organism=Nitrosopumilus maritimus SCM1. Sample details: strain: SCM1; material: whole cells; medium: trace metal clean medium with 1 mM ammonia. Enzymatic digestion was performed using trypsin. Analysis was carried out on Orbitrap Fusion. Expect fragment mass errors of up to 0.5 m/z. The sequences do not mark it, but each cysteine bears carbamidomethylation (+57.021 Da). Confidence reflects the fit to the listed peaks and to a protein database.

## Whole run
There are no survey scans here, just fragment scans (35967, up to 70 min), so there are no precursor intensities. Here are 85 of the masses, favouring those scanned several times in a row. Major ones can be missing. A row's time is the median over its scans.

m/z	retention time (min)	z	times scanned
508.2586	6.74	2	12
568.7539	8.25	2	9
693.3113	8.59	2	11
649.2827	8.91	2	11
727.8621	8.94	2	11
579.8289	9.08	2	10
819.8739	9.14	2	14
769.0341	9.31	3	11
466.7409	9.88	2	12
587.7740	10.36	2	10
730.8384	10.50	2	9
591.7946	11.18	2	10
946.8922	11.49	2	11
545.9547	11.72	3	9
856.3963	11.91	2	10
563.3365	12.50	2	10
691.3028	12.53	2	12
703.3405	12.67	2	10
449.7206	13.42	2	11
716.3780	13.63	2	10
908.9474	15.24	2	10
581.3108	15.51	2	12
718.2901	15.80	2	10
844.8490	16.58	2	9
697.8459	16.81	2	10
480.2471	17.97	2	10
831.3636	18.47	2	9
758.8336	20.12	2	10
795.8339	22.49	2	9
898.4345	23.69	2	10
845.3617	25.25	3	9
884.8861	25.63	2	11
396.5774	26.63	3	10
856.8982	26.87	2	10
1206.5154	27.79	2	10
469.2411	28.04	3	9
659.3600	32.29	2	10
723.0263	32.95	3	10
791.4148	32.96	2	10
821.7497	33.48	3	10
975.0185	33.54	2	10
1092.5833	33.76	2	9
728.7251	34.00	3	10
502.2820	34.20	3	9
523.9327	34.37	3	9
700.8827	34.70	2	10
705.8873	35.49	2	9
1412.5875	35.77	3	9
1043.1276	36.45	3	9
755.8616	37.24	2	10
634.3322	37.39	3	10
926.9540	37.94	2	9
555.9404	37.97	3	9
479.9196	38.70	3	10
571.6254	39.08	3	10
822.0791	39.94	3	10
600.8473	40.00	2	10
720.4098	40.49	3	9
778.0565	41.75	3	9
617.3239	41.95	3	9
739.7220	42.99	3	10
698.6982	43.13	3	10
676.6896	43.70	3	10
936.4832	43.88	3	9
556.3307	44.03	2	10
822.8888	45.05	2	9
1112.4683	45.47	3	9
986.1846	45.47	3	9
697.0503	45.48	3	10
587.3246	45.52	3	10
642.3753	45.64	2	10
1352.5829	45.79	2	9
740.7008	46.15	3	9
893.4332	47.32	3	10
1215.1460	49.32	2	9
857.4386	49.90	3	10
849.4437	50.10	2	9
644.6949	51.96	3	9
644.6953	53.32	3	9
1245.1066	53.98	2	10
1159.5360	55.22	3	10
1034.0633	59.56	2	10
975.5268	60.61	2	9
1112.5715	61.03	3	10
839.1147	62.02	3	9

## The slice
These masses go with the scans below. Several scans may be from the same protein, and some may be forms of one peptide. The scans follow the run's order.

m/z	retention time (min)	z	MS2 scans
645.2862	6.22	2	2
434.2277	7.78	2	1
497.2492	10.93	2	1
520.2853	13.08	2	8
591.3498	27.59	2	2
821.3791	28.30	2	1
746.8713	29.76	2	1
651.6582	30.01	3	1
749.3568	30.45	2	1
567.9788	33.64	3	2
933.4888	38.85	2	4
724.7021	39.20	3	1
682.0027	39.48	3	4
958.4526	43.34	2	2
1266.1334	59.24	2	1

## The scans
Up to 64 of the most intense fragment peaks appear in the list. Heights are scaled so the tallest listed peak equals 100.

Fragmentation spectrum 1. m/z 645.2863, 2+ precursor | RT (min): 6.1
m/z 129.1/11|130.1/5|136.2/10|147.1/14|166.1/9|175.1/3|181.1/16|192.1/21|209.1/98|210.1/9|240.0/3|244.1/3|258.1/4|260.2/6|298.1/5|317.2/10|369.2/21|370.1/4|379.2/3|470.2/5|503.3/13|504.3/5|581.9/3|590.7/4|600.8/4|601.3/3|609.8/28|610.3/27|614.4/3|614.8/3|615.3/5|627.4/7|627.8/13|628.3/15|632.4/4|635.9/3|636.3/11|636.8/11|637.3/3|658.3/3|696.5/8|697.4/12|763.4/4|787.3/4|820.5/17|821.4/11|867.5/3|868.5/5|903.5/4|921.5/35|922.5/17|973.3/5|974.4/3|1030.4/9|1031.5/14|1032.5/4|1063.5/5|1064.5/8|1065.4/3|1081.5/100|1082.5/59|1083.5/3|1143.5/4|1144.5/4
Fragment ions: 129.1 -> y1-18; 147.1 -> y1; 181.1 -> a2; 192.1 -> b2-17; 209.1 -> b2; 260.2 -> y2; 317.2 -> y3; 369.2 -> b3; 370.1 -> b3 isotope; 470.2 -> b4; 503.3 -> y5; 504.3 -> y5 isotope; 609.8 -> y11^2+; 614.4 -> y6-18; 615.3 -> y6-17; 632.4 -> y6; 636.3 -> prec-18^2+; 658.3 -> b6; 763.4 -> y7; 787.3 -> b7; 820.5 -> y8; 821.4 -> y8 isotope; 903.5 -> y9-18; 921.5 -> y9; 922.5 -> y9 isotope; 973.3 -> b9; 974.4 -> b9 isotope; 1030.4 -> b10; 1063.5 -> y10-18; 1064.5 -> y10-17; 1065.4 -> y10-17 isotope; 1081.5 -> y10; 1082.5 -> y10 isotope; 1143.5 -> b11; 1144.5 -> b11 isotope
Ranking:
1) AHCTGMEGEGLK - 0.99
Source protein: DNA protection during starvation protein (Nmar_1121, A9A4N9)

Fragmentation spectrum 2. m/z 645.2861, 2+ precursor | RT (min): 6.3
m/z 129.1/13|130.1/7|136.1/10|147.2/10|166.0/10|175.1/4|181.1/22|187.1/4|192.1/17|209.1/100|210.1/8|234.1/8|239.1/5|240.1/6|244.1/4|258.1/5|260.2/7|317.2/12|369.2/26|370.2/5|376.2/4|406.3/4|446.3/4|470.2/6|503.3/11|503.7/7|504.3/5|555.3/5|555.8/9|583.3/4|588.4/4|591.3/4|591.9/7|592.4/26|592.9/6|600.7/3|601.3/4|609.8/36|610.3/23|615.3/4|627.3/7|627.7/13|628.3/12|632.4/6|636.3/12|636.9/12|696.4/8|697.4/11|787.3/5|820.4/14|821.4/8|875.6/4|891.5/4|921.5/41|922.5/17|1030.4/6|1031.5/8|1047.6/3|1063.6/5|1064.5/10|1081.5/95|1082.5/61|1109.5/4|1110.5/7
The same precursor as scan 1 and at about the same time. Recurring here: scan 1's y2, y3, y5, y6, y8, y9, y10 and y11^2+.
Fragment ions: 129.1 -> y1-18; 147.2 -> y1; 181.1 -> a2; 192.1 -> b2-17; 209.1 -> b2; 260.2 -> y2; 317.2 -> y3; 369.2 -> b3; 370.2 -> b3 isotope; 446.3 -> y4; 470.2 -> b4; 503.3 -> y5; 609.8 -> y11^2+; 615.3 -> y6-17; 632.4 -> y6; 636.3 -> prec-18^2+; 787.3 -> b7; 820.4 -> y8; 821.4 -> y8 isotope; 921.5 -> y9; 922.5 -> y9 isotope; 1030.4 -> b10; 1063.6 -> y10-18; 1064.5 -> y10-17; 1081.5 -> y10; 1082.5 -> y10 isotope
Ranking:
1) AHCTGMEGEGLK - 0.99
Source protein: DNA protection during starvation protein (Nmar_1121, A9A4N9)

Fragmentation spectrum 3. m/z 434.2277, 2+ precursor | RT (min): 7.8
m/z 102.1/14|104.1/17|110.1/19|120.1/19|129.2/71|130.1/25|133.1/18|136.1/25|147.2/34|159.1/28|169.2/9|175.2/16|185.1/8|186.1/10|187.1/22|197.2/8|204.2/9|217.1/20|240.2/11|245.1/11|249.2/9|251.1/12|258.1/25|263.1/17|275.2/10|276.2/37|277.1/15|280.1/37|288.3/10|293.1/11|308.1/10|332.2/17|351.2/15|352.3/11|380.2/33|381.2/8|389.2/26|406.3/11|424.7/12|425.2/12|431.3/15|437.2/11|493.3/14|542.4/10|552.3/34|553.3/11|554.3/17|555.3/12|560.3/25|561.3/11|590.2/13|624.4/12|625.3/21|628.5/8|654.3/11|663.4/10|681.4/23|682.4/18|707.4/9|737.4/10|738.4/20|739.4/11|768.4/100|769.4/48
Fragment ions: 129.2 -> y1-18; 136.1 -> immonium Y; 147.2 -> y1; 159.1 -> a2; 169.2 -> b2-18; 187.1 -> b2; 258.1 -> y2-18; 276.2 -> y2; 288.3 -> a3; 389.2 -> y3; 425.2 -> prec-18^2+; 552.3 -> y4; 553.3 -> y4 isotope; 663.4 -> y5-18; 681.4 -> y5; 768.4 -> y6; 769.4 -> y6 isotope
Ranking:
1) VSEYLEK - 0.99
Source protein: Uncharacterized protein (Nmar_0045, A9A536)

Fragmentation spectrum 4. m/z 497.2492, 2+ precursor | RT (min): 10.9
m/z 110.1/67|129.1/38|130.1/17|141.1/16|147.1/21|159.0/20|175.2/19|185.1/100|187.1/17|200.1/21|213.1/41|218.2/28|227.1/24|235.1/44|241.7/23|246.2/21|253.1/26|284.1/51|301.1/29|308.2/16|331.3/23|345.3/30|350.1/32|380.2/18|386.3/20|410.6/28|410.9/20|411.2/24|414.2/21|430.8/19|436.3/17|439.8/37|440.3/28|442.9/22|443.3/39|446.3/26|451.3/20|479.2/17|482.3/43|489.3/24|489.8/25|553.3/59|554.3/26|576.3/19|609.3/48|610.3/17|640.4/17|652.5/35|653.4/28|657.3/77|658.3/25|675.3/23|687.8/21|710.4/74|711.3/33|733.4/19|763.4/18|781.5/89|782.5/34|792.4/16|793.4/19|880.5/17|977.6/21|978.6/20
Fragment ions: 129.1 -> y1-18; 147.1 -> y1; 185.1 -> a2; 200.1 -> y2-18; 213.1 -> b2; 218.2 -> y2; 284.1 -> b3; 331.3 -> y3; 439.8 -> y8^2+; 446.3 -> y4; 609.3 -> y5; 610.3 -> y5 isotope; 710.4 -> y6; 711.3 -> y6 isotope; 763.4 -> y7-18; 781.5 -> y7; 782.5 -> y7 isotope
Ranking:
1) DPATYDIAK - 0.99
Source protein: DNA protection during starvation protein (Nmar_1121, A9A4N9)

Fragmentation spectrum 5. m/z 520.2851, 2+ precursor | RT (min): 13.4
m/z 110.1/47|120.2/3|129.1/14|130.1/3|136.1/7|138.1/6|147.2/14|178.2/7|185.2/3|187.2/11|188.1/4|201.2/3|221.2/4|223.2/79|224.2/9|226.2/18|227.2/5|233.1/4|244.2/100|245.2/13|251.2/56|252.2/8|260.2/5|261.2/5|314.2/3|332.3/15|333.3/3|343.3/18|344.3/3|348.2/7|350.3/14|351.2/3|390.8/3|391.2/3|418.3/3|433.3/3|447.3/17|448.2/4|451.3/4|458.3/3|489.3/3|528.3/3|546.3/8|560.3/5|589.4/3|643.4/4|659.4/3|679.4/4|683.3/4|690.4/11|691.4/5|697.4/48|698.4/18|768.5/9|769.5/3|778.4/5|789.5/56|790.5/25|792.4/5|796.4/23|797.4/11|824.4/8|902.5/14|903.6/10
Fragment ions: 129.1 -> y1-18; 147.2 -> y1; 223.2 -> a2; 226.2 -> y2-18; 233.1 -> b2-18; 244.2 -> y2; 251.2 -> b2; 332.3 -> b3-18; 343.3 -> y3; 350.3 -> b3; 351.2 -> b3 isotope; 433.3 -> b4-18; 447.3 -> b8^2+; 451.3 -> b4; 458.3 -> y4; 589.4 -> y5; 679.4 -> b6-18; 690.4 -> y6; 691.4 -> y6 isotope; 697.4 -> b6; 698.4 -> b6 isotope; 768.5 -> a7; 778.4 -> b7-18; 789.5 -> y7; 790.5 -> y7 isotope; 796.4 -> b7; 797.4 -> b7 isotope; 902.5 -> y8; 903.6 -> y8 isotope
Ranking:
1) HIVTMDVPK - 0.99
Source protein: Uncharacterized protein (Nmar_0045, A9A536)

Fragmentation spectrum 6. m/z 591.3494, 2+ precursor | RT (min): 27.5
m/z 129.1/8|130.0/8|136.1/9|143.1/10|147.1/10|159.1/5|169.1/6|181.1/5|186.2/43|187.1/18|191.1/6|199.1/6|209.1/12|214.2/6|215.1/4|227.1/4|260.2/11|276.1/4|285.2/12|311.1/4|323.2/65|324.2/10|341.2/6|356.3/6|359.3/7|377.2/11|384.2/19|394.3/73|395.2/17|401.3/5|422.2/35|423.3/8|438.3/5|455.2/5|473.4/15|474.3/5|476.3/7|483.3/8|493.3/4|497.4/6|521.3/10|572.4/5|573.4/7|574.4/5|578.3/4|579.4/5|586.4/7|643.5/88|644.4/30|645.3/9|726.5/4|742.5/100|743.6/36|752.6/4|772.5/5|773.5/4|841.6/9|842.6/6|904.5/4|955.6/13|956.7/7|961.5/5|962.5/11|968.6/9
Fragment ions: 129.1 -> y1-18; 130.0 -> y1-17; 147.1 -> y1; 199.1 -> a2; 209.1 -> b2-18; 227.1 -> b2; 260.2 -> y2; 323.2 -> b3-18; 341.2 -> b3; 359.3 -> y3; 422.2 -> b4-18; 473.4 -> y4; 474.3 -> y4 isotope; 521.3 -> b5-18; 578.3 -> b6-18; 579.4 -> b6-17; 586.4 -> y5; 643.5 -> y6; 644.4 -> y6 isotope; 742.5 -> y7; 743.6 -> y7 isotope; 841.6 -> y8; 842.6 -> y8 isotope; 904.5 -> b9-18; 955.6 -> y9; 956.7 -> y9 isotope
Ranking:
1) EPNVVGINVLK - 0.99
Source protein: DNA protection during starvation protein (Nmar_1121, A9A4N9)

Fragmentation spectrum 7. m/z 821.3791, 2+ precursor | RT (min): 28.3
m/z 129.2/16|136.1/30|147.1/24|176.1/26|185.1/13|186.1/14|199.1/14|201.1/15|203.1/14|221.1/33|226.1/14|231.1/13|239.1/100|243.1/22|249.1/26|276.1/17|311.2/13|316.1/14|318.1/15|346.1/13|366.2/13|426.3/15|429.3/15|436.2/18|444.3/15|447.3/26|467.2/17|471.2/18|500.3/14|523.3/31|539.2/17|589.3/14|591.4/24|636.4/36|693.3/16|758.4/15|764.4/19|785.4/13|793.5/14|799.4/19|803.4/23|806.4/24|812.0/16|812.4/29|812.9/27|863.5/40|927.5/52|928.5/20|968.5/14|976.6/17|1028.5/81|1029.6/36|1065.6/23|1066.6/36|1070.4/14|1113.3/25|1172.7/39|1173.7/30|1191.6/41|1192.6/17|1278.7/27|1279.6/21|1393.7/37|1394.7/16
Fragment ions: 129.2 -> y1-18; 136.1 -> immonium Y; 147.1 -> y1; 221.1 -> a2; 231.1 -> b2-18; 249.1 -> b2; 346.1 -> b3-18; 436.2 -> y4; 523.3 -> y5; 636.4 -> y6; 764.4 -> y7; 812.4 -> prec-18^2+; 927.5 -> y8; 928.5 -> y8 isotope; 1028.5 -> y9; 1029.6 -> y9 isotope; 1191.6 -> y10; 1192.6 -> y10 isotope; 1278.7 -> y11; 1279.6 -> y11 isotope; 1393.7 -> y12; 1394.7 -> y12 isotope
Ranking:
1) FTDSYTYQLSTGMK - 0.99
Source protein: ABC transporter related (Nmar_1284, A9A1K1)

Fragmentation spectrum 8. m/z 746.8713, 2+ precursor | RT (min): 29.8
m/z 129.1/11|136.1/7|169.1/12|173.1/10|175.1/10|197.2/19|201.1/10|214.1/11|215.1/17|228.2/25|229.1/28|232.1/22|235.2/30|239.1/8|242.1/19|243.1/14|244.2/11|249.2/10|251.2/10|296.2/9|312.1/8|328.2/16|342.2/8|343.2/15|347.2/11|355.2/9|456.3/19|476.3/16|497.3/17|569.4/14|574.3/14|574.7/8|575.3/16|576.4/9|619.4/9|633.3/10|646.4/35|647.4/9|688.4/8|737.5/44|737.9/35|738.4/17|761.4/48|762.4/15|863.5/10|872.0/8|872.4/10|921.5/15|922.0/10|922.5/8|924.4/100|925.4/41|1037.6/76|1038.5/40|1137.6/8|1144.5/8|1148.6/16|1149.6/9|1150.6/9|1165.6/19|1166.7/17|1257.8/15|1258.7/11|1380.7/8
Fragment ions: 136.1 -> immonium Y; 175.1 -> y1; 201.1 -> a2; 214.1 -> y2-18; 215.1 -> y2-17; 229.1 -> b2; 232.1 -> y2; 328.2 -> b3; 347.2 -> y3; 456.3 -> b4; 476.3 -> y4; 569.4 -> b5; 575.3 -> y5; 646.4 -> y6; 647.4 -> y6 isotope; 737.5 -> prec-18^2+; 761.4 -> y7; 762.4 -> y7 isotope; 924.4 -> y8; 925.4 -> y8 isotope; 1037.6 -> y9; 1038.5 -> y9 isotope; 1165.6 -> y10; 1166.7 -> y10 isotope
Ranking:
1) IDVQLYDAVEDGR - 0.99
Source protein: Uncharacterized protein (Nmar_0045, A9A536)

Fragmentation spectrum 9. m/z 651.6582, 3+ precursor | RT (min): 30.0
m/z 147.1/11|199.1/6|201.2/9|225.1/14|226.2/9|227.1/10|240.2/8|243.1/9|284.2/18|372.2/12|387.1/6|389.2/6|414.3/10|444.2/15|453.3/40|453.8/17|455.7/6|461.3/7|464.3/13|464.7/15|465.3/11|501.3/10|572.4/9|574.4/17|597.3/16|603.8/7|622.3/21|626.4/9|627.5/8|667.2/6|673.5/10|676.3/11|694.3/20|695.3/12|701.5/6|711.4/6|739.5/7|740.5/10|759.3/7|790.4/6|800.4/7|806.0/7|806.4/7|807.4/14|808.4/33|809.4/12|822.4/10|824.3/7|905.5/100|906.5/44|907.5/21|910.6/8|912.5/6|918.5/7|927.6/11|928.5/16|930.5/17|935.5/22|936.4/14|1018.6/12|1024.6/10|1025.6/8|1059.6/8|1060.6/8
Fragment ions: 147.1 -> y1; 201.2 -> b2; 240.2 -> b3-18; 284.2 -> y2; 444.2 -> y8-18^2+; 453.3 -> y8^2+; 597.3 -> y5; 676.3 -> b6-18; 694.3 -> b6; 711.4 -> y6; 790.4 -> y7-18; 807.4 -> b7; 808.4 -> y7; 809.4 -> y7 isotope; 905.5 -> y8; 906.5 -> y8 isotope; 918.5 -> b8-17; 935.5 -> b8; 936.4 -> b8 isotope; 1018.6 -> y9
Ranking:
1) ISGCEFLQLPPNPTDHK - 0.99
Source protein: DNA protection during starvation protein (Nmar_1121, A9A4N9)

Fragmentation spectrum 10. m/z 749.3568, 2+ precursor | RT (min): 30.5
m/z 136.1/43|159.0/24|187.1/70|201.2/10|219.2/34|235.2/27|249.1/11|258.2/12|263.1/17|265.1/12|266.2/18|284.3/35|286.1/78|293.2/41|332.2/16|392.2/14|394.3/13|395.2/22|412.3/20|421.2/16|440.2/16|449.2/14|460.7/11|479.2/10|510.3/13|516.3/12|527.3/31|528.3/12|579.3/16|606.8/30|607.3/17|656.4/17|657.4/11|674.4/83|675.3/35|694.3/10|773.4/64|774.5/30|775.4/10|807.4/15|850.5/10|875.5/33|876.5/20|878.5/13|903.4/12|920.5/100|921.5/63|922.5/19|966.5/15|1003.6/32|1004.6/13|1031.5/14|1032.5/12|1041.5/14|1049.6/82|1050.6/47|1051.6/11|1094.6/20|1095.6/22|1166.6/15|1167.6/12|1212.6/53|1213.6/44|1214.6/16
Fragment ions: 136.1 -> immonium Y; 159.0 -> a2; 187.1 -> b2; 258.2 -> a3; 266.2 -> y2-18; 284.3 -> y2; 286.1 -> b3; 394.3 -> y3-18; 412.3 -> y3; 421.2 -> a4; 449.2 -> b4; 460.7 -> y7^2+; 510.3 -> y4-17; 527.3 -> y4; 528.3 -> y4 isotope; 606.8 -> y9^2+; 656.4 -> y5-18 or y10^2+; 674.4 -> y5; 675.3 -> y5 isotope; 773.4 -> y6; 774.5 -> y6 isotope; 920.5 -> y7; 921.5 -> y7 isotope; 1031.5 -> y8-18; 1049.6 -> y8; 1050.6 -> y8 isotope; 1212.6 -> y9; 1213.6 -> y9 isotope
Ranking:
1) GEVYEFVFDQHK - 0.99
Source protein: Uncharacterized protein (Nmar_0045, A9A536)

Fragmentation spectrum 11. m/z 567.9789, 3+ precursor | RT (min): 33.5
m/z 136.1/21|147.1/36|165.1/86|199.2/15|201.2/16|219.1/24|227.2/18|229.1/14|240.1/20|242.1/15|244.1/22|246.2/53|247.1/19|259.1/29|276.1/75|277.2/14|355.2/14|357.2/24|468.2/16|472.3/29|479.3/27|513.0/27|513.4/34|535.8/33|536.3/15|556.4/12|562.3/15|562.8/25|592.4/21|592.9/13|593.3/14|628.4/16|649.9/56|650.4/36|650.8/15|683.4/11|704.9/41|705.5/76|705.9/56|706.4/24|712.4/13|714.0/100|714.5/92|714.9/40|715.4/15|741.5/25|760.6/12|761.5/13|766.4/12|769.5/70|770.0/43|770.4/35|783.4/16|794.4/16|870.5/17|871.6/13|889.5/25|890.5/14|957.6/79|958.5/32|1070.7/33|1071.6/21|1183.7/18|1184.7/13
Fragment ions: 147.1 -> y1; 229.1 -> y2-17; 246.2 -> y2; 259.1 -> b2-17; 276.1 -> b2; 472.3 -> y4; 479.3 -> y8^2+; 535.8 -> y9^2+; 562.3 -> prec-18^3+; 592.4 -> y10^2+; 628.4 -> y5; 649.9 -> y11^2+; 714.0 -> y12^2+; 741.5 -> y6; 870.5 -> y7; 957.6 -> y8; 958.5 -> y8 isotope; 1070.7 -> y9; 1071.6 -> y9 isotope; 1183.7 -> y10; 1184.7 -> y10 isotope
Ranking:
1) FQQDLLSELRPEVK - 0.99
Source protein: ABC transporter related (Nmar_1284, A9A1K1)

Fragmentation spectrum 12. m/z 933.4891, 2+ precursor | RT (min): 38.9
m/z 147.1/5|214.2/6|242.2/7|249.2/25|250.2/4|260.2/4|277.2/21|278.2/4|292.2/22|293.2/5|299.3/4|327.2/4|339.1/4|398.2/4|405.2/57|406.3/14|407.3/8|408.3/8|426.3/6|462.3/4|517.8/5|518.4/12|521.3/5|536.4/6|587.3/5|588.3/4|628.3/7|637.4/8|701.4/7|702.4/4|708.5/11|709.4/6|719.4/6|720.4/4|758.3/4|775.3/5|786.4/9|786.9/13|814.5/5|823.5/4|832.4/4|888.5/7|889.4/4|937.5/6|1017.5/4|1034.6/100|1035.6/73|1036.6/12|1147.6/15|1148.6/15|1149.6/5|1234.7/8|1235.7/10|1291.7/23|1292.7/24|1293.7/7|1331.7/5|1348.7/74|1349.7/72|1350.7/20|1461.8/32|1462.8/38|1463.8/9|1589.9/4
Fragment ions: 147.1 -> y1; 242.2 -> y2-18; 249.2 -> a2; 260.2 -> y2; 277.2 -> b2; 405.2 -> b3; 406.3 -> b3 isotope; 407.3 -> y3; 517.8 -> y9^2+; 518.4 -> b4; 536.4 -> y4; 637.4 -> y5; 701.4 -> b7-18; 708.5 -> y6; 709.4 -> y6 isotope; 719.4 -> b7; 786.4 -> y15-18^2+; 814.5 -> b8-18; 823.5 -> y7; 832.4 -> b8; 937.5 -> y8; 1017.5 -> y9-17; 1034.6 -> y9; 1035.6 -> y9 isotope; 1147.6 -> y10; 1234.7 -> y11; 1291.7 -> y12; 1331.7 -> y13-17; 1348.7 -> y13; 1349.7 -> y13 isotope; 1461.8 -> y14; 1589.9 -> y15
Ranking:
1) IYQLGGSLPNDATEFIK - 0.99
Source protein: DNA protection during starvation protein (Nmar_1121, A9A4N9)

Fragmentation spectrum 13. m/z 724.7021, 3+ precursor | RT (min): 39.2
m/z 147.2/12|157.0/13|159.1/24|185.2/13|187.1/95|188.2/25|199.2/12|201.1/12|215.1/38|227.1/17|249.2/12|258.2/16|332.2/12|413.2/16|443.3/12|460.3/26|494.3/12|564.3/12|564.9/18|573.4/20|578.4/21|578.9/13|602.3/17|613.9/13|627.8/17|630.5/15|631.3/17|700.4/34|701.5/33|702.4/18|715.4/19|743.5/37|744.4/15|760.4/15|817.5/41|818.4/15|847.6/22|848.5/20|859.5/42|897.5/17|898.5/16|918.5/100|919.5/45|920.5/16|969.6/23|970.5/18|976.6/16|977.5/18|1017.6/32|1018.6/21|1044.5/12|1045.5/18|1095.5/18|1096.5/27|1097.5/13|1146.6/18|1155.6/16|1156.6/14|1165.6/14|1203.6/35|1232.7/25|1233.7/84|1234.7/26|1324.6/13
Fragment ions: 147.2 -> y1; 159.1 -> immonium W; 332.2 -> y3; 460.3 -> y4; 573.4 -> y5; 578.4 -> b9^2+; 602.3 -> y10^2+ or a5; 627.8 -> b10^2+; 630.5 -> b5; 702.4 -> y6; 715.4 -> y12^2+; 743.5 -> b6; 744.4 -> b6 isotope; 817.5 -> y7; 818.4 -> y7 isotope; 918.5 -> y8; 919.5 -> y8 isotope; 1017.6 -> y9; 1018.6 -> y9 isotope; 1155.6 -> b9; 1156.6 -> b9 isotope; 1203.6 -> y10
Ranking:
1) KKEDEIPEWVTDEIQNAK - 0.99
Source protein: Uncharacterized protein (Nmar_0045, A9A536)

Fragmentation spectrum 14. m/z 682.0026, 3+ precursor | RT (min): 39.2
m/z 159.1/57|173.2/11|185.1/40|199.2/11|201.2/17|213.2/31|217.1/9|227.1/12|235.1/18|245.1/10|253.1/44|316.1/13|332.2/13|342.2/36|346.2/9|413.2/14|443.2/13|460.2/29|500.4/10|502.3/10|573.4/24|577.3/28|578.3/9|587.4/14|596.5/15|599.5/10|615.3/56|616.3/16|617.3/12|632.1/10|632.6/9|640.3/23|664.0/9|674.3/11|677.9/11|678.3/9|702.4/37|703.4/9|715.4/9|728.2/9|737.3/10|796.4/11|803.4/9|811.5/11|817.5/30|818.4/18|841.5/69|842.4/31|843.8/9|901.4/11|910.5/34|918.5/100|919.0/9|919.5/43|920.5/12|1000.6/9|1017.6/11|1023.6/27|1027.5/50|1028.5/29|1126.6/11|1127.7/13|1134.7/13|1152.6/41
Compared with scan 13, the neutral mass is about 128.10 Da lighter. Recurring here: scan 13's y3, y4, y5, y6, y7, y8, y9 and y12^2+. Shifted by that mass: scan 13's b5 to 502.3 (b4 here), b6 to 615.3 (b5 here), b9 to 1027.5 (b8 here).
Fragment ions: 159.1 -> immonium W; 201.2 -> y2-17; 332.2 -> y3; 443.2 -> y4-17; 460.2 -> y4; 502.3 -> b4; 573.4 -> y5; 587.4 -> a5; 615.3 -> b5; 616.3 -> b5 isotope; 702.4 -> y6; 703.4 -> y6 isotope; 715.4 -> y12^2+; 817.5 -> y7; 818.4 -> y7 isotope; 841.5 -> b7; 842.4 -> b7 isotope; 918.5 -> y8; 1017.6 -> y9; 1027.5 -> b8; 1028.5 -> b8 isotope; 1126.6 -> b9
Ranking:
1) KEDEIPEWVTDEIQNAK - 0.99
Source protein: Uncharacterized protein (Nmar_0045, A9A536)

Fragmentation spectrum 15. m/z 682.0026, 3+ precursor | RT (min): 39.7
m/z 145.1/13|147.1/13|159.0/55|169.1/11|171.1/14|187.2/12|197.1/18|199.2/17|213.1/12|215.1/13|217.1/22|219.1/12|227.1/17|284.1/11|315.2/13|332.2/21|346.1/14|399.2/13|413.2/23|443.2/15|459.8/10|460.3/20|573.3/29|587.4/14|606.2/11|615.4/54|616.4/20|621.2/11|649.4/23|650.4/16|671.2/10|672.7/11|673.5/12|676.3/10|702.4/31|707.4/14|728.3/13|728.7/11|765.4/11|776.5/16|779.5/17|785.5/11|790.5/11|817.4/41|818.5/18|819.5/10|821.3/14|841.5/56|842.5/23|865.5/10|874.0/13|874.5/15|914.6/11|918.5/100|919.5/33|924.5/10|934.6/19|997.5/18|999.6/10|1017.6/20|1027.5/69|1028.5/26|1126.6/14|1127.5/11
Same precursor as scan 14 and at about the same time. Recurring here: that scan's b9, y3, y4, y5, y6, y7, y8 and y9.
Fragment ions: 147.1 -> y1; 159.0 -> immonium W; 187.2 -> b3^2+; 315.2 -> y3-17; 332.2 -> y3; 443.2 -> y4-17; 459.8 -> y8^2+; 460.3 -> y4; 573.3 -> y5; 587.4 -> a5; 615.4 -> b5; 616.4 -> b5 isotope; 676.3 -> prec-18^3+; 702.4 -> y6; 817.4 -> y7; 818.5 -> y7 isotope; 841.5 -> b7; 842.5 -> b7 isotope; 918.5 -> y8; 919.5 -> y8 isotope; 1017.6 -> y9; 1027.5 -> b8; 1028.5 -> b8 isotope; 1126.6 -> b9; 1127.5 -> b9 isotope
Ranking:
1) KEDEIPEWVTDEIQNAK - 0.99
Source protein: Uncharacterized protein (Nmar_0045, A9A536)

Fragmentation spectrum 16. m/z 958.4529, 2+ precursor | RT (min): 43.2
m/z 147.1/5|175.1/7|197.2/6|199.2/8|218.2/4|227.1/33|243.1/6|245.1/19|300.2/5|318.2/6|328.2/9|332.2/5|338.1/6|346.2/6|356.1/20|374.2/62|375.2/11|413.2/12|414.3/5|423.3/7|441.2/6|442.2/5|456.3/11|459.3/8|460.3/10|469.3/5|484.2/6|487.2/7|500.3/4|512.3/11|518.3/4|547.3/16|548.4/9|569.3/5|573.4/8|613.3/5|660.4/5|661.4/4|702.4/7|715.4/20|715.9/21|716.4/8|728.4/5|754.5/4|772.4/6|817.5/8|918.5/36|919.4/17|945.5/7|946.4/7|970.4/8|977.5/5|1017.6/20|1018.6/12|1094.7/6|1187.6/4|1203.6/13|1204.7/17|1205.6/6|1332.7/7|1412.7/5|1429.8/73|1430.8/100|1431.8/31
Relative to scan 14, the neutral mass is about 128.09 Da lighter. The peaks in common include that scan's y3, y4, y5, y6, y7, y8, y9 and y12^2+. Shifted by that mass: that scan's b4 to 374.2 (b3 here), b5 to 487.2 (b4 here).
Fragment ions: 147.1 -> y1; 218.2 -> y2; 227.1 -> b2-18; 245.1 -> b2; 332.2 -> y3; 346.2 -> a3; 356.1 -> b3-18; 374.2 -> b3; 375.2 -> b3 isotope; 459.3 -> a4; 460.3 -> y4; 469.3 -> b4-18; 487.2 -> b4; 573.4 -> y5; 702.4 -> y6; 715.4 -> y12^2+; 817.5 -> y7; 918.5 -> y8; 919.4 -> y8 isotope; 970.4 -> a8; 1017.6 -> y9; 1018.6 -> y9 isotope; 1203.6 -> y10; 1332.7 -> y11; 1412.7 -> y12-17; 1429.8 -> y12
Ranking:
1) EDEIPEWVTDEIQNAK - 0.99
Source protein: Uncharacterized protein (Nmar_0045, A9A536)

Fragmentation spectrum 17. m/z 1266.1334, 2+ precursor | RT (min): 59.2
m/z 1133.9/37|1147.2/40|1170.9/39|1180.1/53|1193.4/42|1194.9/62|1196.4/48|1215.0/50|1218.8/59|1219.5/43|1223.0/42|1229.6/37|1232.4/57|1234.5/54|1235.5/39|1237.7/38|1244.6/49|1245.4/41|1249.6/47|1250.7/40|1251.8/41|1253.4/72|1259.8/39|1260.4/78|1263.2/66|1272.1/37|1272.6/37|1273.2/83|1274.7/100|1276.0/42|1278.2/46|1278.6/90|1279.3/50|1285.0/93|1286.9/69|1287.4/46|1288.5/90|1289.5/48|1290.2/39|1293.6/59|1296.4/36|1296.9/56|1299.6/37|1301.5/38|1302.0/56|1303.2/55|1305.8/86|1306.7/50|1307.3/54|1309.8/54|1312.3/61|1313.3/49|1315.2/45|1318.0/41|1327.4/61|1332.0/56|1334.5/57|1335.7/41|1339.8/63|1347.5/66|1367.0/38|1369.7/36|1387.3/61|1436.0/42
Fragment ions: 1218.8 -> y11
Ranking:
1) ALVMDPDVLLMDEPFAALDAQTR - 0.60
2) another sequence or form - 0.40
Source protein: ABC transporter related (Nmar_1284, A9A1K1), if the peptide is right

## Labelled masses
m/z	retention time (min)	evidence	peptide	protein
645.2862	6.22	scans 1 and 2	AHCTGMEGEGLK	DNA protection during starvation protein (A9A4N9)
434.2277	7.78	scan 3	VSEYLEK	Uncharacterized protein (A9A536)
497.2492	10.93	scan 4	DPATYDIAK	DNA protection during starvation protein (A9A4N9)
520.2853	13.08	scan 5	HIVTMDVPK	Uncharacterized protein (A9A536)
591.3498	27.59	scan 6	EPNVVGINVLK	DNA protection during starvation protein (A9A4N9)
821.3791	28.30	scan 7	FTDSYTYQLSTGMK	ABC transporter related (A9A1K1)
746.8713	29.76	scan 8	IDVQLYDAVEDGR	Uncharacterized protein (A9A536)
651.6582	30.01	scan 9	ISGCEFLQLPPNPTDHK	DNA protection during starvation protein (A9A4N9)
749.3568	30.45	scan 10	GEVYEFVFDQHK	Uncharacterized protein (A9A536)
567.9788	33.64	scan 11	FQQDLLSELRPEVK	ABC transporter related (A9A1K1)
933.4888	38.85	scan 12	IYQLGGSLPNDATEFIK	DNA protection during starvation protein (A9A4N9)
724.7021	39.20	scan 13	KKEDEIPEWVTDEIQNAK	Uncharacterized protein (A9A536)
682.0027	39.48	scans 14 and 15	KEDEIPEWVTDEIQNAK	Uncharacterized protein (A9A536)
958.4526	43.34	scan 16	EDEIPEWVTDEIQNAK	Uncharacterized protein (A9A536)
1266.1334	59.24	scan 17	ALVMDPDVLLMDEPFAALDAQTR (uncertain)	ABC transporter related (A9A1K1), if the peptide is right

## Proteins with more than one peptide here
- Scans 1, 2, 4, 6, 9 and 12: 5 peptides of DNA protection during starvation protein (Nmar_1121, A9A4N9). These scans cover residues 6-16, 48-59, 80-113 and 141-149 of its 195 residues.
- Scans 3, 5, 8, 10, 13, 14, 15 and 16: 7 peptides of Uncharacterized protein (Nmar_0045, A9A536). These scans cover residues 5-22, 45-66, 76-87 and 94-100 of its 134 residues.
- Scans 7 and 11: 2 peptides of ABC transporter related (Nmar_1284, A9A1K1). These scans cover residues 127-140 and 237-250 of its 254 residues. Scan 17 may belong here too.